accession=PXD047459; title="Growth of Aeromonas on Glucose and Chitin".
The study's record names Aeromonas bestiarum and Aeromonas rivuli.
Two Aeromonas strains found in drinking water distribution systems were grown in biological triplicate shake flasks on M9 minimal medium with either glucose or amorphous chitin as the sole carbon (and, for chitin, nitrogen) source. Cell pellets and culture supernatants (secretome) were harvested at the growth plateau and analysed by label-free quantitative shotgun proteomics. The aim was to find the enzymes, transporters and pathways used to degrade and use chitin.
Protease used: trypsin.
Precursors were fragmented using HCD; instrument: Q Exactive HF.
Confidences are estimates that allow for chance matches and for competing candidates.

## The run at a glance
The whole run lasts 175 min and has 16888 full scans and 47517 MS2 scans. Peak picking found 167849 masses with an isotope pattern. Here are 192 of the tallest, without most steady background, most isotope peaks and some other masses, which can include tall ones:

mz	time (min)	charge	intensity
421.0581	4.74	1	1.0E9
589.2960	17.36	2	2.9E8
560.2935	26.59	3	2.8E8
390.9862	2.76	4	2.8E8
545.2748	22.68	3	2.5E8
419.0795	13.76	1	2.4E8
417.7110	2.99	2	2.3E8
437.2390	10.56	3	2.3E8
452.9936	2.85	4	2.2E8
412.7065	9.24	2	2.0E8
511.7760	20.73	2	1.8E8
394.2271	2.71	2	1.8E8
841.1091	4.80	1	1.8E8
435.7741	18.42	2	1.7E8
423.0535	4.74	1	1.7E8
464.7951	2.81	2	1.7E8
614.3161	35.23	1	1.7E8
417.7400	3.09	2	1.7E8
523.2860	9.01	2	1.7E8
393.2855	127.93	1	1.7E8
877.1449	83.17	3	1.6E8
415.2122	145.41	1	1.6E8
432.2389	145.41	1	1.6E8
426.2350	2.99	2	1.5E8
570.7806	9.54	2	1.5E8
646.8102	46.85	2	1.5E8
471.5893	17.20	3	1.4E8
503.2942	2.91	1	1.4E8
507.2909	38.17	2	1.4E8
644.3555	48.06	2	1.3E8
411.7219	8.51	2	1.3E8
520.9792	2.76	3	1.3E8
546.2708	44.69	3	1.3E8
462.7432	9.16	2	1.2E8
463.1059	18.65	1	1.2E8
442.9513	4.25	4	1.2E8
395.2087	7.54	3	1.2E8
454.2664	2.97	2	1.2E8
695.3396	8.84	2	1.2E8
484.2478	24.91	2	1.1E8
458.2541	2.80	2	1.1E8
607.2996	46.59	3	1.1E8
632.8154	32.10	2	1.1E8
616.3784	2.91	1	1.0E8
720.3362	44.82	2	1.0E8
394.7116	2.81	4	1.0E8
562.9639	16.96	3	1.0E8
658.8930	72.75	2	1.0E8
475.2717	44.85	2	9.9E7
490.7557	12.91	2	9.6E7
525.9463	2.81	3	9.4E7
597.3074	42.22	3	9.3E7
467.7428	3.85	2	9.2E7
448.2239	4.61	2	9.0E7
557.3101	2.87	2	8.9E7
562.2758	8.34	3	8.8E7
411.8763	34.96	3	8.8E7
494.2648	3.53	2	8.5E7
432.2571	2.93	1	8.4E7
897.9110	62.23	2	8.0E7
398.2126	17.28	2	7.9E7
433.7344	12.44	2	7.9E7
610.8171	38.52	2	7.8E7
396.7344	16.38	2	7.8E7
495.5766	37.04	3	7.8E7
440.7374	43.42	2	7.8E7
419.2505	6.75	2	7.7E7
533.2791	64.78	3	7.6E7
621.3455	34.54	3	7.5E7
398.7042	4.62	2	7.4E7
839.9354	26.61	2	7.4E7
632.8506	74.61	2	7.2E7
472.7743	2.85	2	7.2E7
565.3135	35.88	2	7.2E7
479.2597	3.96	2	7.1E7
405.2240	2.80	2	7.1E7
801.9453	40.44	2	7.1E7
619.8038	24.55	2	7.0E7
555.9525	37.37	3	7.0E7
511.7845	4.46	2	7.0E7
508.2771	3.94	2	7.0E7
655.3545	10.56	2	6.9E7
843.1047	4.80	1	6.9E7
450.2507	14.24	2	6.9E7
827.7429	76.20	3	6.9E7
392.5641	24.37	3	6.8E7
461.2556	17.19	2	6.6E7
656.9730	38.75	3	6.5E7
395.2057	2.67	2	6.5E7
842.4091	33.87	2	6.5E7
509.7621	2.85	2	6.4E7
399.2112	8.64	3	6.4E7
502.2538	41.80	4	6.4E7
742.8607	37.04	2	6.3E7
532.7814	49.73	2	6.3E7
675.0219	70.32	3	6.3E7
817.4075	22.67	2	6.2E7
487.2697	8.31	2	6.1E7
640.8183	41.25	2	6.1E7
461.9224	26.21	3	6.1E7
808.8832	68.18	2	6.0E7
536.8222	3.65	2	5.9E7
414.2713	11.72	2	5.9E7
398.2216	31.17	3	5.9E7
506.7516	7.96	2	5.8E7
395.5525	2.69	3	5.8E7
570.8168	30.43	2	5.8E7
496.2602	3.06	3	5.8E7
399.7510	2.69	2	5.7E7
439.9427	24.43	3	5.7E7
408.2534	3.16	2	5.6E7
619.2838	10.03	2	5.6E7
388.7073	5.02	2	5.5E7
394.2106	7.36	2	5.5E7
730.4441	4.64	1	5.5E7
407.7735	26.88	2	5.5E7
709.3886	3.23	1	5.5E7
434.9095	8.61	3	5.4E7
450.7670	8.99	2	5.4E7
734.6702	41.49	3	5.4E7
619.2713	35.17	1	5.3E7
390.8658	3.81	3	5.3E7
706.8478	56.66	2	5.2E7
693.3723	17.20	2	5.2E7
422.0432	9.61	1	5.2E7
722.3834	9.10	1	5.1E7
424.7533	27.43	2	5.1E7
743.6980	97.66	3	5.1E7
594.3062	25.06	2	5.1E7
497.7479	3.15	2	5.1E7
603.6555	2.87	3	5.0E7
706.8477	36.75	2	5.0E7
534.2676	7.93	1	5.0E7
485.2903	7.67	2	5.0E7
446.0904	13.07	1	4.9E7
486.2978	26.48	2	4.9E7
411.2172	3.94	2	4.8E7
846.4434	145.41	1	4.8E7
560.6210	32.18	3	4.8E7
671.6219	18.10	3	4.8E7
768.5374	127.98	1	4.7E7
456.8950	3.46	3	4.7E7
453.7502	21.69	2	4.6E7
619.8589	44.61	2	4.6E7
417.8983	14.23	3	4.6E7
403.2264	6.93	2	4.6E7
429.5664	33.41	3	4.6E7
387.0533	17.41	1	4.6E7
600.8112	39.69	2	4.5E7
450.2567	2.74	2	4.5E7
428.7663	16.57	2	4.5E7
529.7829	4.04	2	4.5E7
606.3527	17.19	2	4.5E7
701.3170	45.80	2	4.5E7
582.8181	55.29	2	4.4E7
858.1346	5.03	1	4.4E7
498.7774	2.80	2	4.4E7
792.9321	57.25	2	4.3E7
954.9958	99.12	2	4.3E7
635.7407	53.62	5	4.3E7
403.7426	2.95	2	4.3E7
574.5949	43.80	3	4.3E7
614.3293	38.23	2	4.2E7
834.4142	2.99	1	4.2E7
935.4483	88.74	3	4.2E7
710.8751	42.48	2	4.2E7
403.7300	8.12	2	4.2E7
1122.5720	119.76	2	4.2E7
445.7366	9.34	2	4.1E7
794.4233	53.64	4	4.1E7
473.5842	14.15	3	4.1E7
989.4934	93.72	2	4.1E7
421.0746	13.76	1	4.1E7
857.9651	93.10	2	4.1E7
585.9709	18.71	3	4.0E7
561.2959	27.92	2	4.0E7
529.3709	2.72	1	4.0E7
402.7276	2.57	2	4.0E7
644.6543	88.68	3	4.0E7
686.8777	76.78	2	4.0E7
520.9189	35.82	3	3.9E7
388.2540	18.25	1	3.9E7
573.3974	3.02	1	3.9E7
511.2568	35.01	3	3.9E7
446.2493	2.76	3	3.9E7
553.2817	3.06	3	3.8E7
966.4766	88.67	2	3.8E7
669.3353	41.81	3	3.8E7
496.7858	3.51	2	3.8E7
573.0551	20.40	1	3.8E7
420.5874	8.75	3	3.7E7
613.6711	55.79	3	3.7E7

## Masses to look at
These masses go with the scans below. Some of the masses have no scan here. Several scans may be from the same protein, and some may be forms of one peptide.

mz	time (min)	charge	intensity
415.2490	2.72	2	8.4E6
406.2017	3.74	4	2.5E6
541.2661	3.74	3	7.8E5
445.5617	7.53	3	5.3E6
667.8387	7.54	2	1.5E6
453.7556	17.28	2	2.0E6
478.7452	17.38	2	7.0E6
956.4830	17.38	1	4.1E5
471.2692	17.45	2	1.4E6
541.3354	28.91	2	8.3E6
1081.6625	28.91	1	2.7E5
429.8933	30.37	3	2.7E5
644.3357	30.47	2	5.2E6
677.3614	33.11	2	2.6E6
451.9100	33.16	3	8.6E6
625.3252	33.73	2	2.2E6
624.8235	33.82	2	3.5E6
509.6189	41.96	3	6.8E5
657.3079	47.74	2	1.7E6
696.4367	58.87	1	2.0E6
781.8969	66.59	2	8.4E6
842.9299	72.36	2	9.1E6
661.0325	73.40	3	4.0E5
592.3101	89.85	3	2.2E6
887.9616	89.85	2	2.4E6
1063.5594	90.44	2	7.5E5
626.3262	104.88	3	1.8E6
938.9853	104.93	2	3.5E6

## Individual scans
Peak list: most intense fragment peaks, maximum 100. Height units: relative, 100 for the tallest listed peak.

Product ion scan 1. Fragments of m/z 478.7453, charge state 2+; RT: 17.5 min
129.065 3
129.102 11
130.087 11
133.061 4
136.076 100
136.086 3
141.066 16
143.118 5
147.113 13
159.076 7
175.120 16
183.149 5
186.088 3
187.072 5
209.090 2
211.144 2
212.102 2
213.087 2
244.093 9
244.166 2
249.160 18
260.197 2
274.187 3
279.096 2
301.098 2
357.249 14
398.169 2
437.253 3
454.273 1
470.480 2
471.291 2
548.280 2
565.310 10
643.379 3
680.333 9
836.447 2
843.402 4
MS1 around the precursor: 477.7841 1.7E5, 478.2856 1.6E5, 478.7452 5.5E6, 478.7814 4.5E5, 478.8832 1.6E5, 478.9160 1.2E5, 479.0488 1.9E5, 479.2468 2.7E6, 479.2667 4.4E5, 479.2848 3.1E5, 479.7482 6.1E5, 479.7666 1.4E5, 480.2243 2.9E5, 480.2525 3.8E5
Leading candidate: LYDQYVR
Estimated confidence: 99%
Other contenders: -
Protein: Transporter substrate-binding domain-containing protein (OB959_18825, A0AAW7I3E8, Aeromonas bestiarum)
Matched peaks:
175.12  y1
274.19  y2
437.25  y3
565.31  y4
680.33  y5
843.40  y6
548.28  y4-NH3
249.16  a2
244.09  internal DQ
279.10  internal YD
136.08  imm. Y

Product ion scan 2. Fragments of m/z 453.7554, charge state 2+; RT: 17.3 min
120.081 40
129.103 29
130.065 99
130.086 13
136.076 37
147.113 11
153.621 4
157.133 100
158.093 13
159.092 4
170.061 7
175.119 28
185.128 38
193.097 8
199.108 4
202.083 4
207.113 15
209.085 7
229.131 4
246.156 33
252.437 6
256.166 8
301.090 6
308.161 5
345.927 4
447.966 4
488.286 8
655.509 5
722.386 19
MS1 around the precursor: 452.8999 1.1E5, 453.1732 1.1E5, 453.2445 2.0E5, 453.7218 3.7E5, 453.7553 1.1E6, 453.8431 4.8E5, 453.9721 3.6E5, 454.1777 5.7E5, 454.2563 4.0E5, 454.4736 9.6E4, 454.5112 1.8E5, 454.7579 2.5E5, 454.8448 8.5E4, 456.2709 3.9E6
Leading candidate: ALAYIEAR
Estimated confidence: 80%
Other contenders: -
Protein: Glutamate--tRNA ligase (gltX, A0AAP4JCA2, Aeromonas bestiarum), if the peptide is right
Matched peaks:
175.12  y1
246.16  y2
488.29  y4
722.39  y6
185.13  b2
256.17  b3
158.09  y1-NH3
229.13  y2-NH3
157.13  a2
136.08  imm. Y

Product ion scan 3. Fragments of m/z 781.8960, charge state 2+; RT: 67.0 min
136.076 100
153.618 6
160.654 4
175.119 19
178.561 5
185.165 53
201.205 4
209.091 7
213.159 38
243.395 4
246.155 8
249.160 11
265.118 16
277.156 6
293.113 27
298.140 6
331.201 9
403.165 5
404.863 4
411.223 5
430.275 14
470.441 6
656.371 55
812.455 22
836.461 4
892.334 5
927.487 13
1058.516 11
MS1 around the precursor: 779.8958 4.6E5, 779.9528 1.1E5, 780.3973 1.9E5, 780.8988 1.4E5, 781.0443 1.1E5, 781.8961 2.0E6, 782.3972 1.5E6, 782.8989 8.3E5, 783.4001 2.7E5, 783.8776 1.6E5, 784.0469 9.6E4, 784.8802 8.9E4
Leading candidate: VLYEMDGVPEALAR
Estimated confidence: 99%
Other contenders: -
Protein: Large ribosomal subunit protein uL16 (rplP, A0AAP4N906, Aeromonas bestiarum)
Matched peaks:
175.12  y1
246.16  y2
430.28  y4
656.37  y6
812.46  y8
927.49  y9
213.16  b2
185.17  a2
249.16  internal LY-CO
265.12  internal YE-CO
277.16  internal LY
293.11  internal YE
298.14  internal PEA
403.17  internal MDGV
411.22  internal PEAL
136.08  imm. Y

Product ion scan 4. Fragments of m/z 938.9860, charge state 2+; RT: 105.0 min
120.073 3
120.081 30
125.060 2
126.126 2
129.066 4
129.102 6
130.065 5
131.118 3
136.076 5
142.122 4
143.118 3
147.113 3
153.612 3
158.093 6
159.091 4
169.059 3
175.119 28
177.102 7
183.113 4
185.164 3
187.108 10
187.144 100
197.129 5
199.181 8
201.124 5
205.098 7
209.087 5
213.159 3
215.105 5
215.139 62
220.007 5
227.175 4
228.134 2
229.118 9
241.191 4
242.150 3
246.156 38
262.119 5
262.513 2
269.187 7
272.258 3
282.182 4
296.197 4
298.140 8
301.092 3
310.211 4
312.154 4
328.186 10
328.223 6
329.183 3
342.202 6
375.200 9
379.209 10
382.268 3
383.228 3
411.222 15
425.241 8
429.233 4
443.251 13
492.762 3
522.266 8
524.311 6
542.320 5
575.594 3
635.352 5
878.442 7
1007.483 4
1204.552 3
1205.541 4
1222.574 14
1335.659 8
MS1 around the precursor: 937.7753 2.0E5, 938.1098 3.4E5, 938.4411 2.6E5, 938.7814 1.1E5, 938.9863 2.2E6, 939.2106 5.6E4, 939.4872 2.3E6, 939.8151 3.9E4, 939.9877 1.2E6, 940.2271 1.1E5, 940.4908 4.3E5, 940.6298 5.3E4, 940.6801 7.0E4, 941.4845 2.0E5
Leading candidate: TLLDVLNTENELFEAR
Estimated confidence: 99%
Other contenders: -
Protein: TolC family outer membrane protein (OB935_19270, A0ABT7Q4F3, Aeromonas bestiarum)
Matched peaks:
175.12  y1
246.16  y2
375.20  y3
522.27  y4
635.35  y5
878.44  y7
1007.48  y8
1222.57  y10
1335.66  y11
215.14  b2
328.22  b3
443.25  b4
542.32  b5
158.09  y1-NH3
1204.55  y10-H2O
1205.54  y10-NH3
197.13  b2-H2O
310.21  b3-H2O
425.24  b4-H2O
524.31  b5-H2O
187.14  a2
185.16  internal VL-CO
187.11  internal DV-CO
199.18  internal LL-CO
201.12  internal LD-CO
213.16  internal VL
215.11  internal DV
227.18  internal LL
228.13  internal LN
229.12  internal LD
328.19  internal LDV
329.18  internal LNT
342.20  internal LLD
120.08  imm. F

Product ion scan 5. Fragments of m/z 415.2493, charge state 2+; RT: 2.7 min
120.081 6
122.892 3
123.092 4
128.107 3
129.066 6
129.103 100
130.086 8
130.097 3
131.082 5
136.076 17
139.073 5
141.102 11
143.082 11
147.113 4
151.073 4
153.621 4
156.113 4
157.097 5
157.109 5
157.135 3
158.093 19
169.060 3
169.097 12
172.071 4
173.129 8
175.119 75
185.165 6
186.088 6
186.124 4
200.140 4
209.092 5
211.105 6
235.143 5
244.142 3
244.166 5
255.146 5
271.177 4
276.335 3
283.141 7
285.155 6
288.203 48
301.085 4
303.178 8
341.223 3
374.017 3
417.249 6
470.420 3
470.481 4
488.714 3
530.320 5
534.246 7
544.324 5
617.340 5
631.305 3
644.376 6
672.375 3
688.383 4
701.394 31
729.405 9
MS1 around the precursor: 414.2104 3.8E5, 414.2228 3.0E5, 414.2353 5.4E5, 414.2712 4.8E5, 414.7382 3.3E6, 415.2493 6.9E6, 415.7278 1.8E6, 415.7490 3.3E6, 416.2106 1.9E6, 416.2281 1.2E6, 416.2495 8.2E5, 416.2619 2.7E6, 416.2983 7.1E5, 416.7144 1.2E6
Leading candidate: KGNIELR
Estimated confidence: 99%
Other contenders: -
Protein: Transporter substrate-binding domain-containing protein (OB959_18825, A0AAW7I3E8, Aeromonas bestiarum)
Matched peaks:
175.12  y1
288.20  y2
417.25  y3
644.38  y5
701.39  y6
186.12  b2
157.11  y1-H2O
158.09  y1-NH3
271.18  y2-NH3
169.10  b2-NH3
283.14  b3-NH3
285.16  internal GNI

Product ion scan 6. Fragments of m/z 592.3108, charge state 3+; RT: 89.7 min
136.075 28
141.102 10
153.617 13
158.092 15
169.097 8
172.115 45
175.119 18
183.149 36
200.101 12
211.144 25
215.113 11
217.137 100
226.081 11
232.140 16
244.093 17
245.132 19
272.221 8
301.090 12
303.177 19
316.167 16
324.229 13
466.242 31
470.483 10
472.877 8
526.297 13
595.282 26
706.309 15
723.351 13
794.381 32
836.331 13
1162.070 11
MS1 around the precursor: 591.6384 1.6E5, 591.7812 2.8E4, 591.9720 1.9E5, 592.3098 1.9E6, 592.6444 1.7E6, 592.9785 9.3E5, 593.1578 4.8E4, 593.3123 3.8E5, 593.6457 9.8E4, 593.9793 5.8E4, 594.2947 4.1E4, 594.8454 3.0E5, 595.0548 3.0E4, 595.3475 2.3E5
Leading candidate: MIAPILNEVAQEYAGR
Estimated confidence: 99%
Other contenders: -
Protein: Thioredoxin (trxA, A0AAP4JGJ5, Aeromonas bestiarum)
Matched peaks:
175.12  y1
232.14  y2
303.18  y3
466.24  y4
595.28  y5
723.35  y6
794.38  y7
245.13  b2
316.17  b3
158.09  y1-NH3
215.11  y2-NH3
706.31  y6-NH3
217.14  a2
141.10  internal AP-CO
169.10  internal AP
183.15  internal PI-CO
200.10  internal AQ
211.14  internal PI
226.08  internal NE-H2O
244.09  internal NE
324.23  internal PIL
136.08  imm. Y

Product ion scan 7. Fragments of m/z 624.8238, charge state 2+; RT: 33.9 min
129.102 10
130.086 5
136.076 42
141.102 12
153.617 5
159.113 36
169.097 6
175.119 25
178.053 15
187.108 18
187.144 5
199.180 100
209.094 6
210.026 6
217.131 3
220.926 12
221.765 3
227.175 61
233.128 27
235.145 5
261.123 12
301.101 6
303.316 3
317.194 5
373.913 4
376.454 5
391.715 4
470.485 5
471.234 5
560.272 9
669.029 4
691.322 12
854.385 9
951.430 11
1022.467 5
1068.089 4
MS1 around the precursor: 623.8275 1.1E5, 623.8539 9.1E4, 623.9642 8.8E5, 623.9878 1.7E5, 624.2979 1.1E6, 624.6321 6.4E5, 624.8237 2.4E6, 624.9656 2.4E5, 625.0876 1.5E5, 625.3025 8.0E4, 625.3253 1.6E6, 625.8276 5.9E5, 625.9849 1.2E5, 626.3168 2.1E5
Leading candidate: ILAPYMNEAAR
Estimated confidence: 99%
Other contenders: -
Protein: enoyl-CoA hydratase (fadJ, A0AAW7IDT8, Aeromonas bestiarum)
Matched peaks:
175.12  y1
317.19  y3
560.27  y5
691.32  y6
854.39  y7
951.43  y8
1022.47  y9
227.18  b2
199.18  a2
141.10  internal AP-CO
169.10  internal AP
233.13  internal PY-CO
261.12  internal PY
136.08  imm. Y

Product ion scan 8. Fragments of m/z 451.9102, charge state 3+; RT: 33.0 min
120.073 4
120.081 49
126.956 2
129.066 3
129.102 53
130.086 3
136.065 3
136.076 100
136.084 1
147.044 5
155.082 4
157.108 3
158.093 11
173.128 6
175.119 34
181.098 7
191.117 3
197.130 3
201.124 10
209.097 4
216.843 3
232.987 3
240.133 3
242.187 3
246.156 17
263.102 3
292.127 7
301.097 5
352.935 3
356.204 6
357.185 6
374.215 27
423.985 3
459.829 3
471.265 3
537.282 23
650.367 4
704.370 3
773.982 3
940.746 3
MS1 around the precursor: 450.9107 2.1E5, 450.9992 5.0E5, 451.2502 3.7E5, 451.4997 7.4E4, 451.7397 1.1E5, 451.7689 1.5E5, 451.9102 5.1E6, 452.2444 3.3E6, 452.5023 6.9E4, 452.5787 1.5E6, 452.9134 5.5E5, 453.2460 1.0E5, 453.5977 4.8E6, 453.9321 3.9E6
Leading candidate: IKEAFDLYQAR
Estimated confidence: 98%
Other contenders: -
Protein: TolC family outer membrane protein (OB935_19270, A0ABT7Q4F3, Aeromonas bestiarum)
Matched peaks:
175.12  y1
246.16  y2
374.22  y3
537.28  y4
650.37  y5
242.19  b2
704.37  b6
157.11  y1-H2O
158.09  y1-NH3
356.20  y3-H2O
357.19  y3-NH3
263.10  internal FD
292.13  internal YQ
120.08  imm. F
136.08  imm. Y

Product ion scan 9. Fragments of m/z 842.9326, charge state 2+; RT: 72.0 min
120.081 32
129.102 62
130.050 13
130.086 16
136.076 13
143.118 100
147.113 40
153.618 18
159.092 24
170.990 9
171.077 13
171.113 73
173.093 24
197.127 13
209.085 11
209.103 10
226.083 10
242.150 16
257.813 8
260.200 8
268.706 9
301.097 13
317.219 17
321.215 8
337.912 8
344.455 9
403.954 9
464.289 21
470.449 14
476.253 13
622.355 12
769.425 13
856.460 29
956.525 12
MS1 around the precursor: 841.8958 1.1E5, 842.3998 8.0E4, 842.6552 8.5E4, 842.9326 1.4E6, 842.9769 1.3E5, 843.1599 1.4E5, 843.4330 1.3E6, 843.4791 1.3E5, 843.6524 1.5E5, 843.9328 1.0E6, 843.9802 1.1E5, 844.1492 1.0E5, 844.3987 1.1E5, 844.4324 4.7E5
Leading candidate: GLATSGNEVSFGTFGLK
Estimated confidence: 99%
Other contenders: -
Protein: Large ribosomal subunit protein uL16 (rplP, A0AAP4N906, Aeromonas bestiarum)
Matched peaks:
147.11  y1
260.20  y2
317.22  y3
464.29  y4
622.36  y6
769.43  y7
856.46  y8
171.11  b2
242.15  b3
129.10  y1-H2O
130.09  y1-NH3
143.12  a2
173.09  internal AT
120.08  imm. F

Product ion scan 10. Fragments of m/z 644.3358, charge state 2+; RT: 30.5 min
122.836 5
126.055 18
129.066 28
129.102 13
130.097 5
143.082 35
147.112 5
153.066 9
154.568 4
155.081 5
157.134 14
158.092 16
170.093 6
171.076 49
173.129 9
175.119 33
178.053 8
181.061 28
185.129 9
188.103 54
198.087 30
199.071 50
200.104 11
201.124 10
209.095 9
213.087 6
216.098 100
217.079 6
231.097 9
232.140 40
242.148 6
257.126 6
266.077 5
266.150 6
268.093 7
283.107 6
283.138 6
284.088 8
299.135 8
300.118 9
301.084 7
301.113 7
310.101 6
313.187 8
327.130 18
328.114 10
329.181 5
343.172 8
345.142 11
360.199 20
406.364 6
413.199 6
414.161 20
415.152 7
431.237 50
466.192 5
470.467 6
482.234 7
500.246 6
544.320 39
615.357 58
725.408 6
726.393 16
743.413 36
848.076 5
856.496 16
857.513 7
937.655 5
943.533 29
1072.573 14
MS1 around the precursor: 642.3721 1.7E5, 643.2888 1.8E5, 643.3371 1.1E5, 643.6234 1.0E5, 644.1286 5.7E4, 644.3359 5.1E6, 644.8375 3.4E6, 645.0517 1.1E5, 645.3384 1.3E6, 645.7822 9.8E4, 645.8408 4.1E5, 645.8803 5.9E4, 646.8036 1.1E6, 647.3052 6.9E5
Leading candidate: NTESLQALAQGR
Estimated confidence: 99%
Other contenders: -
Protein: Transporter substrate-binding domain-containing protein (OB959_18825, A0AAW7I3E8, Aeromonas bestiarum)
Matched peaks:
175.12  y1
232.14  y2
360.20  y3
431.24  y4
544.32  y5
615.36  y6
743.41  y7
856.50  y8
943.53  y9
1072.57  y10
216.10  b2
345.14  b3
158.09  y1-NH3
343.17  y3-NH3
726.39  y7-NH3
198.09  b2-H2O
199.07  b2-NH3
327.13  b3-H2O
328.11  b3-NH3
414.16  b4-H2O
188.10  a2
157.13  internal AL-CO
173.13  internal SL-CO
185.13  internal AL
200.10  internal QA
201.12  internal SL
213.09  internal TE-H2O
231.10  internal TE
242.15  internal LQ
257.13  internal AQG
313.19  internal LQA
329.18  internal SLQ

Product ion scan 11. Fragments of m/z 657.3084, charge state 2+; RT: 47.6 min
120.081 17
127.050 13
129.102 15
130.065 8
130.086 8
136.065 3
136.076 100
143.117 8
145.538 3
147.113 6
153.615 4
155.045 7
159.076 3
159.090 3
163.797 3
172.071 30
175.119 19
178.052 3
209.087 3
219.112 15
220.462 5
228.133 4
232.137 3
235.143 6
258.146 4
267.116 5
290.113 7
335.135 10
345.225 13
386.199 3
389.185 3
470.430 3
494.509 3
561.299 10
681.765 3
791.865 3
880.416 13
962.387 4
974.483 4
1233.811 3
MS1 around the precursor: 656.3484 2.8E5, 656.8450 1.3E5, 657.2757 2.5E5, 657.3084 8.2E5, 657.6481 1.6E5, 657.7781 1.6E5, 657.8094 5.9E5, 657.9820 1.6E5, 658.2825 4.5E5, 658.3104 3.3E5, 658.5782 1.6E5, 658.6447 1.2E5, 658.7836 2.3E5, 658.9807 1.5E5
Leading candidate: GNYVGFDTDLGR
Estimated confidence: 90%
Other contenders: -
Protein: Transporter substrate-binding domain-containing protein (OB959_18825, A0AAW7I3E8, Aeromonas bestiarum)
Matched peaks:
175.12  y1
232.14  y2
345.23  y3
561.30  y5
880.42  y8
172.07  b2
335.14  b3
155.05  b2-NH3
120.08  imm. F
136.08  imm. Y

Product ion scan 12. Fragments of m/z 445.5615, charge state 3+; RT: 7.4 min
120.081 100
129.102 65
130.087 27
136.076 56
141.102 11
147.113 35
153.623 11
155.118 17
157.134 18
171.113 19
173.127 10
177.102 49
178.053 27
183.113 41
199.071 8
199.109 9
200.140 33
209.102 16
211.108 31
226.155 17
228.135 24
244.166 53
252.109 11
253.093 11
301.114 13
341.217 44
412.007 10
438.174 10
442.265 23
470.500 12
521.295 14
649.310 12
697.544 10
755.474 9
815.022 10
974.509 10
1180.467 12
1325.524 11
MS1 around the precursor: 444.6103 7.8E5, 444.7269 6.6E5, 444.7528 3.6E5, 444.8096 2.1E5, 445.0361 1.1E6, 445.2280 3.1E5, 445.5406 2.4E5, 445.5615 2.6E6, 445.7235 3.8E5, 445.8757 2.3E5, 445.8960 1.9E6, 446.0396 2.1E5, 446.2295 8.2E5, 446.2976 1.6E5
Leading candidate: LNIDHNADTPPK
Estimated confidence: 99%
Other contenders: -
Protein: Thioredoxin (trxA, A0AAP4JGJ5, Aeromonas bestiarum)
Matched peaks:
147.11  y1
244.17  y2
171.11  y3(2+)
442.27  y4
228.14  b2
341.22  b3
129.10  y1-H2O
130.09  y1-NH3
226.16  y2-H2O
211.11  b2-NH3
200.14  a2
301.11  internal NAD
438.17  internal DHNA

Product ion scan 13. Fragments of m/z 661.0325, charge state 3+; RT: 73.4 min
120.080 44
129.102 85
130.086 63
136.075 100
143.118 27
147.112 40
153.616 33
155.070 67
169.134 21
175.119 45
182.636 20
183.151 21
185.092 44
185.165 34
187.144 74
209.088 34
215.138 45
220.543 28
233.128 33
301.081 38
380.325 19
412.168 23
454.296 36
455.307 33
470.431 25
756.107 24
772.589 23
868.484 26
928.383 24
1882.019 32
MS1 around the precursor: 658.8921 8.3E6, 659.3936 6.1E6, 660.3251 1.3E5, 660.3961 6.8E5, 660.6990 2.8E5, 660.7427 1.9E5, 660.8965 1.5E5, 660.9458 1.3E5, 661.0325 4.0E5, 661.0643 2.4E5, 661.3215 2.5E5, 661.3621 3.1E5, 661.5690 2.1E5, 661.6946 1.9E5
Leading candidate: no reliable match

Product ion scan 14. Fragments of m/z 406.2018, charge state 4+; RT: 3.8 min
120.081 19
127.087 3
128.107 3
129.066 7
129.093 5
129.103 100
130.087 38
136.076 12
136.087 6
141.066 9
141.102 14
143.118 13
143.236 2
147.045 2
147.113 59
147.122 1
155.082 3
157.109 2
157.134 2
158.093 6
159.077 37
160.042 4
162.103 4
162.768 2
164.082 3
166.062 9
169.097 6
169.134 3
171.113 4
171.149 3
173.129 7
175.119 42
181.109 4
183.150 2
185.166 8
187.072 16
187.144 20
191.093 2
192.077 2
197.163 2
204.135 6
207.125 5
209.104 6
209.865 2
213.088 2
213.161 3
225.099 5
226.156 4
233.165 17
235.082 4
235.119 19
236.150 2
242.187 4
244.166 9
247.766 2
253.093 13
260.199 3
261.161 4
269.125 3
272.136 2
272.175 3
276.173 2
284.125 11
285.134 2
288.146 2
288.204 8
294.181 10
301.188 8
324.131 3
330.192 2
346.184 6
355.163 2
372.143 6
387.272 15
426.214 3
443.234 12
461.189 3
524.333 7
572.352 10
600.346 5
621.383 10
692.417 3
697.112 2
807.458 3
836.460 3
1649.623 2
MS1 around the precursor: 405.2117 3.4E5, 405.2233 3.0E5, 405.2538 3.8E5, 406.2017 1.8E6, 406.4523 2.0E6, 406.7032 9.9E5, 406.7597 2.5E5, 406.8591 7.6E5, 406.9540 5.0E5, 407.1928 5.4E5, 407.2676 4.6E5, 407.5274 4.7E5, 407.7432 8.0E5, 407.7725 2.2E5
Leading candidate: DAAHDHPADAPHVIR
Estimated confidence: 99%
Other contenders: -
Protein: Glutamate--tRNA ligase (gltX, A0AAP4JCA2, Aeromonas bestiarum)
Matched peaks:
175.12  y1
288.20  y2
387.27  y3
524.33  y4
621.38  y5
692.42  y6
187.07  b2
324.13  b6(2+)
157.11  y1-H2O
158.09  y1-NH3
159.08  a2
284.13  internal PAD
355.16  internal PADA
461.19  internal AHDH

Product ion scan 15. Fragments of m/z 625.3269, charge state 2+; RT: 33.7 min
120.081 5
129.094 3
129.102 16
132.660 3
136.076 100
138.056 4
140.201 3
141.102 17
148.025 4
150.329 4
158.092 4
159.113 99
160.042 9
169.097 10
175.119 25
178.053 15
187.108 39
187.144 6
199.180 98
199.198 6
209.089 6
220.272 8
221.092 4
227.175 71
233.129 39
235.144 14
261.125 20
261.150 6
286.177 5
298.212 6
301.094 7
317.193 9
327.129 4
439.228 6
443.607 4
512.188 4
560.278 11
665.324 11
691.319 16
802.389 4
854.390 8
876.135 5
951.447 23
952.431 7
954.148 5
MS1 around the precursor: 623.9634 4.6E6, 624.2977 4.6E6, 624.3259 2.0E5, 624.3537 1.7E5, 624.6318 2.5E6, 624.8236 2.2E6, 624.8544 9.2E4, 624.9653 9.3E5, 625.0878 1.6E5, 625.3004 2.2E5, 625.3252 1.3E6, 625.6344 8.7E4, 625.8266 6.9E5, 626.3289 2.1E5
Leading candidate: ILAPYMNEAAR isolated at M+1
Estimated confidence: 99%
Other contenders: -
Protein: enoyl-CoA hydratase (fadJ, A0AAW7IDT8, Aeromonas bestiarum)
Matched peaks:
175.12  y1
317.19  y3
560.28  y5
691.32  y6
854.39  y7
227.18  b2
298.21  b3
158.09  y1-NH3
199.18  a2
141.10  internal AP-CO
169.10  internal AP
233.13  internal PY-CO
261.13  internal PY
136.08  imm. Y

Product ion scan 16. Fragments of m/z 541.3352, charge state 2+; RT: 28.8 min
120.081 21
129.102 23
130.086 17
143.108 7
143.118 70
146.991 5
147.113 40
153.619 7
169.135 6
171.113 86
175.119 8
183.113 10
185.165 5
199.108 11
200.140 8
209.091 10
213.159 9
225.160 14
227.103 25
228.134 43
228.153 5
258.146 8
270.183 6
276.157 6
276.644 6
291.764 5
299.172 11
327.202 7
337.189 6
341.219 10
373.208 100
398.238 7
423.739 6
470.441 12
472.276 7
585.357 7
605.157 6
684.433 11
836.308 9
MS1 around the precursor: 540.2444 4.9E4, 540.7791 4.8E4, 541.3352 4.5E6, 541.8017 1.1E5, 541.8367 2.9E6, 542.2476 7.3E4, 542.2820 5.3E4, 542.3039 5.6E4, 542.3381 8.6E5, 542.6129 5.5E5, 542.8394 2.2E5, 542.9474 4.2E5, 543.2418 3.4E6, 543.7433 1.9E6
Leading candidate: VAVQVLVPEK
Estimated confidence: 99%
Other contenders: -
Protein: Transporter substrate-binding domain-containing protein (OB959_18825, A0AAW7I3E8, Aeromonas bestiarum)
Matched peaks:
147.11  y1
276.16  y2
373.21  y3
472.28  y4
585.36  y5
684.43  y6
171.11  b2
270.18  b3
398.24  b4
129.10  y1-H2O
130.09  y1-NH3
258.15  y2-H2O
143.12  a2
185.17  internal VL-CO
199.11  internal PE-CO
200.14  internal VQ-CO
209.09  internal PE-H2O
213.16  internal VL
227.10  internal PE
228.13  internal VQ
299.17  internal AVQ
327.20  internal VQV
341.22  internal QVL

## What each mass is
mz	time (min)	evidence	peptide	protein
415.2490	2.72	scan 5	KGNIELR	Transporter substrate-binding domain-containing protein (A0AAW7I3E8)
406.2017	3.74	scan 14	DAAHDHPADAPHVIR	gltX
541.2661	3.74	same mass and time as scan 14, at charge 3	DAAHDHPADAPHVIR	gltX
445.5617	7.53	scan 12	LNIDHNADTPPK	trxA
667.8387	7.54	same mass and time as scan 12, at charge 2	LNIDHNADTPPK	trxA
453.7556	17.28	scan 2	ALAYIEAR (uncertain)	gltX, if the peptide is right
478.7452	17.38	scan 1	LYDQYVR	Transporter substrate-binding domain-containing protein (A0AAW7I3E8)
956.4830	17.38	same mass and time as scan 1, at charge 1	LYDQYVR	Transporter substrate-binding domain-containing protein (A0AAW7I3E8)
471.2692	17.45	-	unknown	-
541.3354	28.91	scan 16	VAVQVLVPEK	Transporter substrate-binding domain-containing protein (A0AAW7I3E8)
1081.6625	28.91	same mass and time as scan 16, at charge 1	VAVQVLVPEK	Transporter substrate-binding domain-containing protein (A0AAW7I3E8)
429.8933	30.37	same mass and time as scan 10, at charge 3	NTESLQALAQGR	Transporter substrate-binding domain-containing protein (A0AAW7I3E8)
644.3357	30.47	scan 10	NTESLQALAQGR	Transporter substrate-binding domain-containing protein (A0AAW7I3E8)
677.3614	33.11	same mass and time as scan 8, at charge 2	IKEAFDLYQAR	TolC family outer membrane protein (A0ABT7Q4F3)
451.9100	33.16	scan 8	IKEAFDLYQAR	TolC family outer membrane protein (A0ABT7Q4F3)
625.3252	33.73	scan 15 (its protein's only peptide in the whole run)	ILAPYMNEAAR isolated at M+1	fadJ (rests on one peptide)
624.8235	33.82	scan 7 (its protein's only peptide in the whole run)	ILAPYMNEAAR	fadJ (rests on one peptide)
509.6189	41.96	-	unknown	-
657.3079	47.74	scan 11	GNYVGFDTDLGR	Transporter substrate-binding domain-containing protein (A0AAW7I3E8)
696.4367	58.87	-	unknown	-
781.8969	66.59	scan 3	VLYEMDGVPEALAR	rplP
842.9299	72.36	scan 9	GLATSGNEVSFGTFGLK	rplP
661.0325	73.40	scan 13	unknown	-
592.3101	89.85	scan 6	MIAPILNEVAQEYAGR	trxA
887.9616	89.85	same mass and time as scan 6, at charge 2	MIAPILNEVAQEYAGR	trxA
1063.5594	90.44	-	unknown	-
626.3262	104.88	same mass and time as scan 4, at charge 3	TLLDVLNTENELFEAR	TolC family outer membrane protein (A0ABT7Q4F3)
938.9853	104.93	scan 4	TLLDVLNTENELFEAR	TolC family outer membrane protein (A0ABT7Q4F3)

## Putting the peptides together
- Scans 1, 5, 10, 11 and 16: 5 peptides of Transporter substrate-binding domain-containing protein (OB959_18825, A0AAW7I3E8, Aeromonas bestiarum). These scans cover residues 56-67, 125-134, 175-186, 226-232 and 251-257 of its 278 residues.
- Scans 3 and 9: 2 peptides of Large ribosomal subunit protein uL16 (rplP, A0AAP4N906, Aeromonas bestiarum). These scans cover residues 19-35 and 102-115 of its 137 residues.
- Scans 4 and 8: 2 peptides of TolC family outer membrane protein (OB935_19270, A0ABT7Q4F3, Aeromonas bestiarum). These scans cover residues 39-49 and 387-402 of its 442 residues.
- Scans 6 and 12: 2 peptides of Thioredoxin (trxA, A0AAP4JGJ5, Aeromonas bestiarum). These scans cover residues 38-53 and 59-70 of its 108 residues.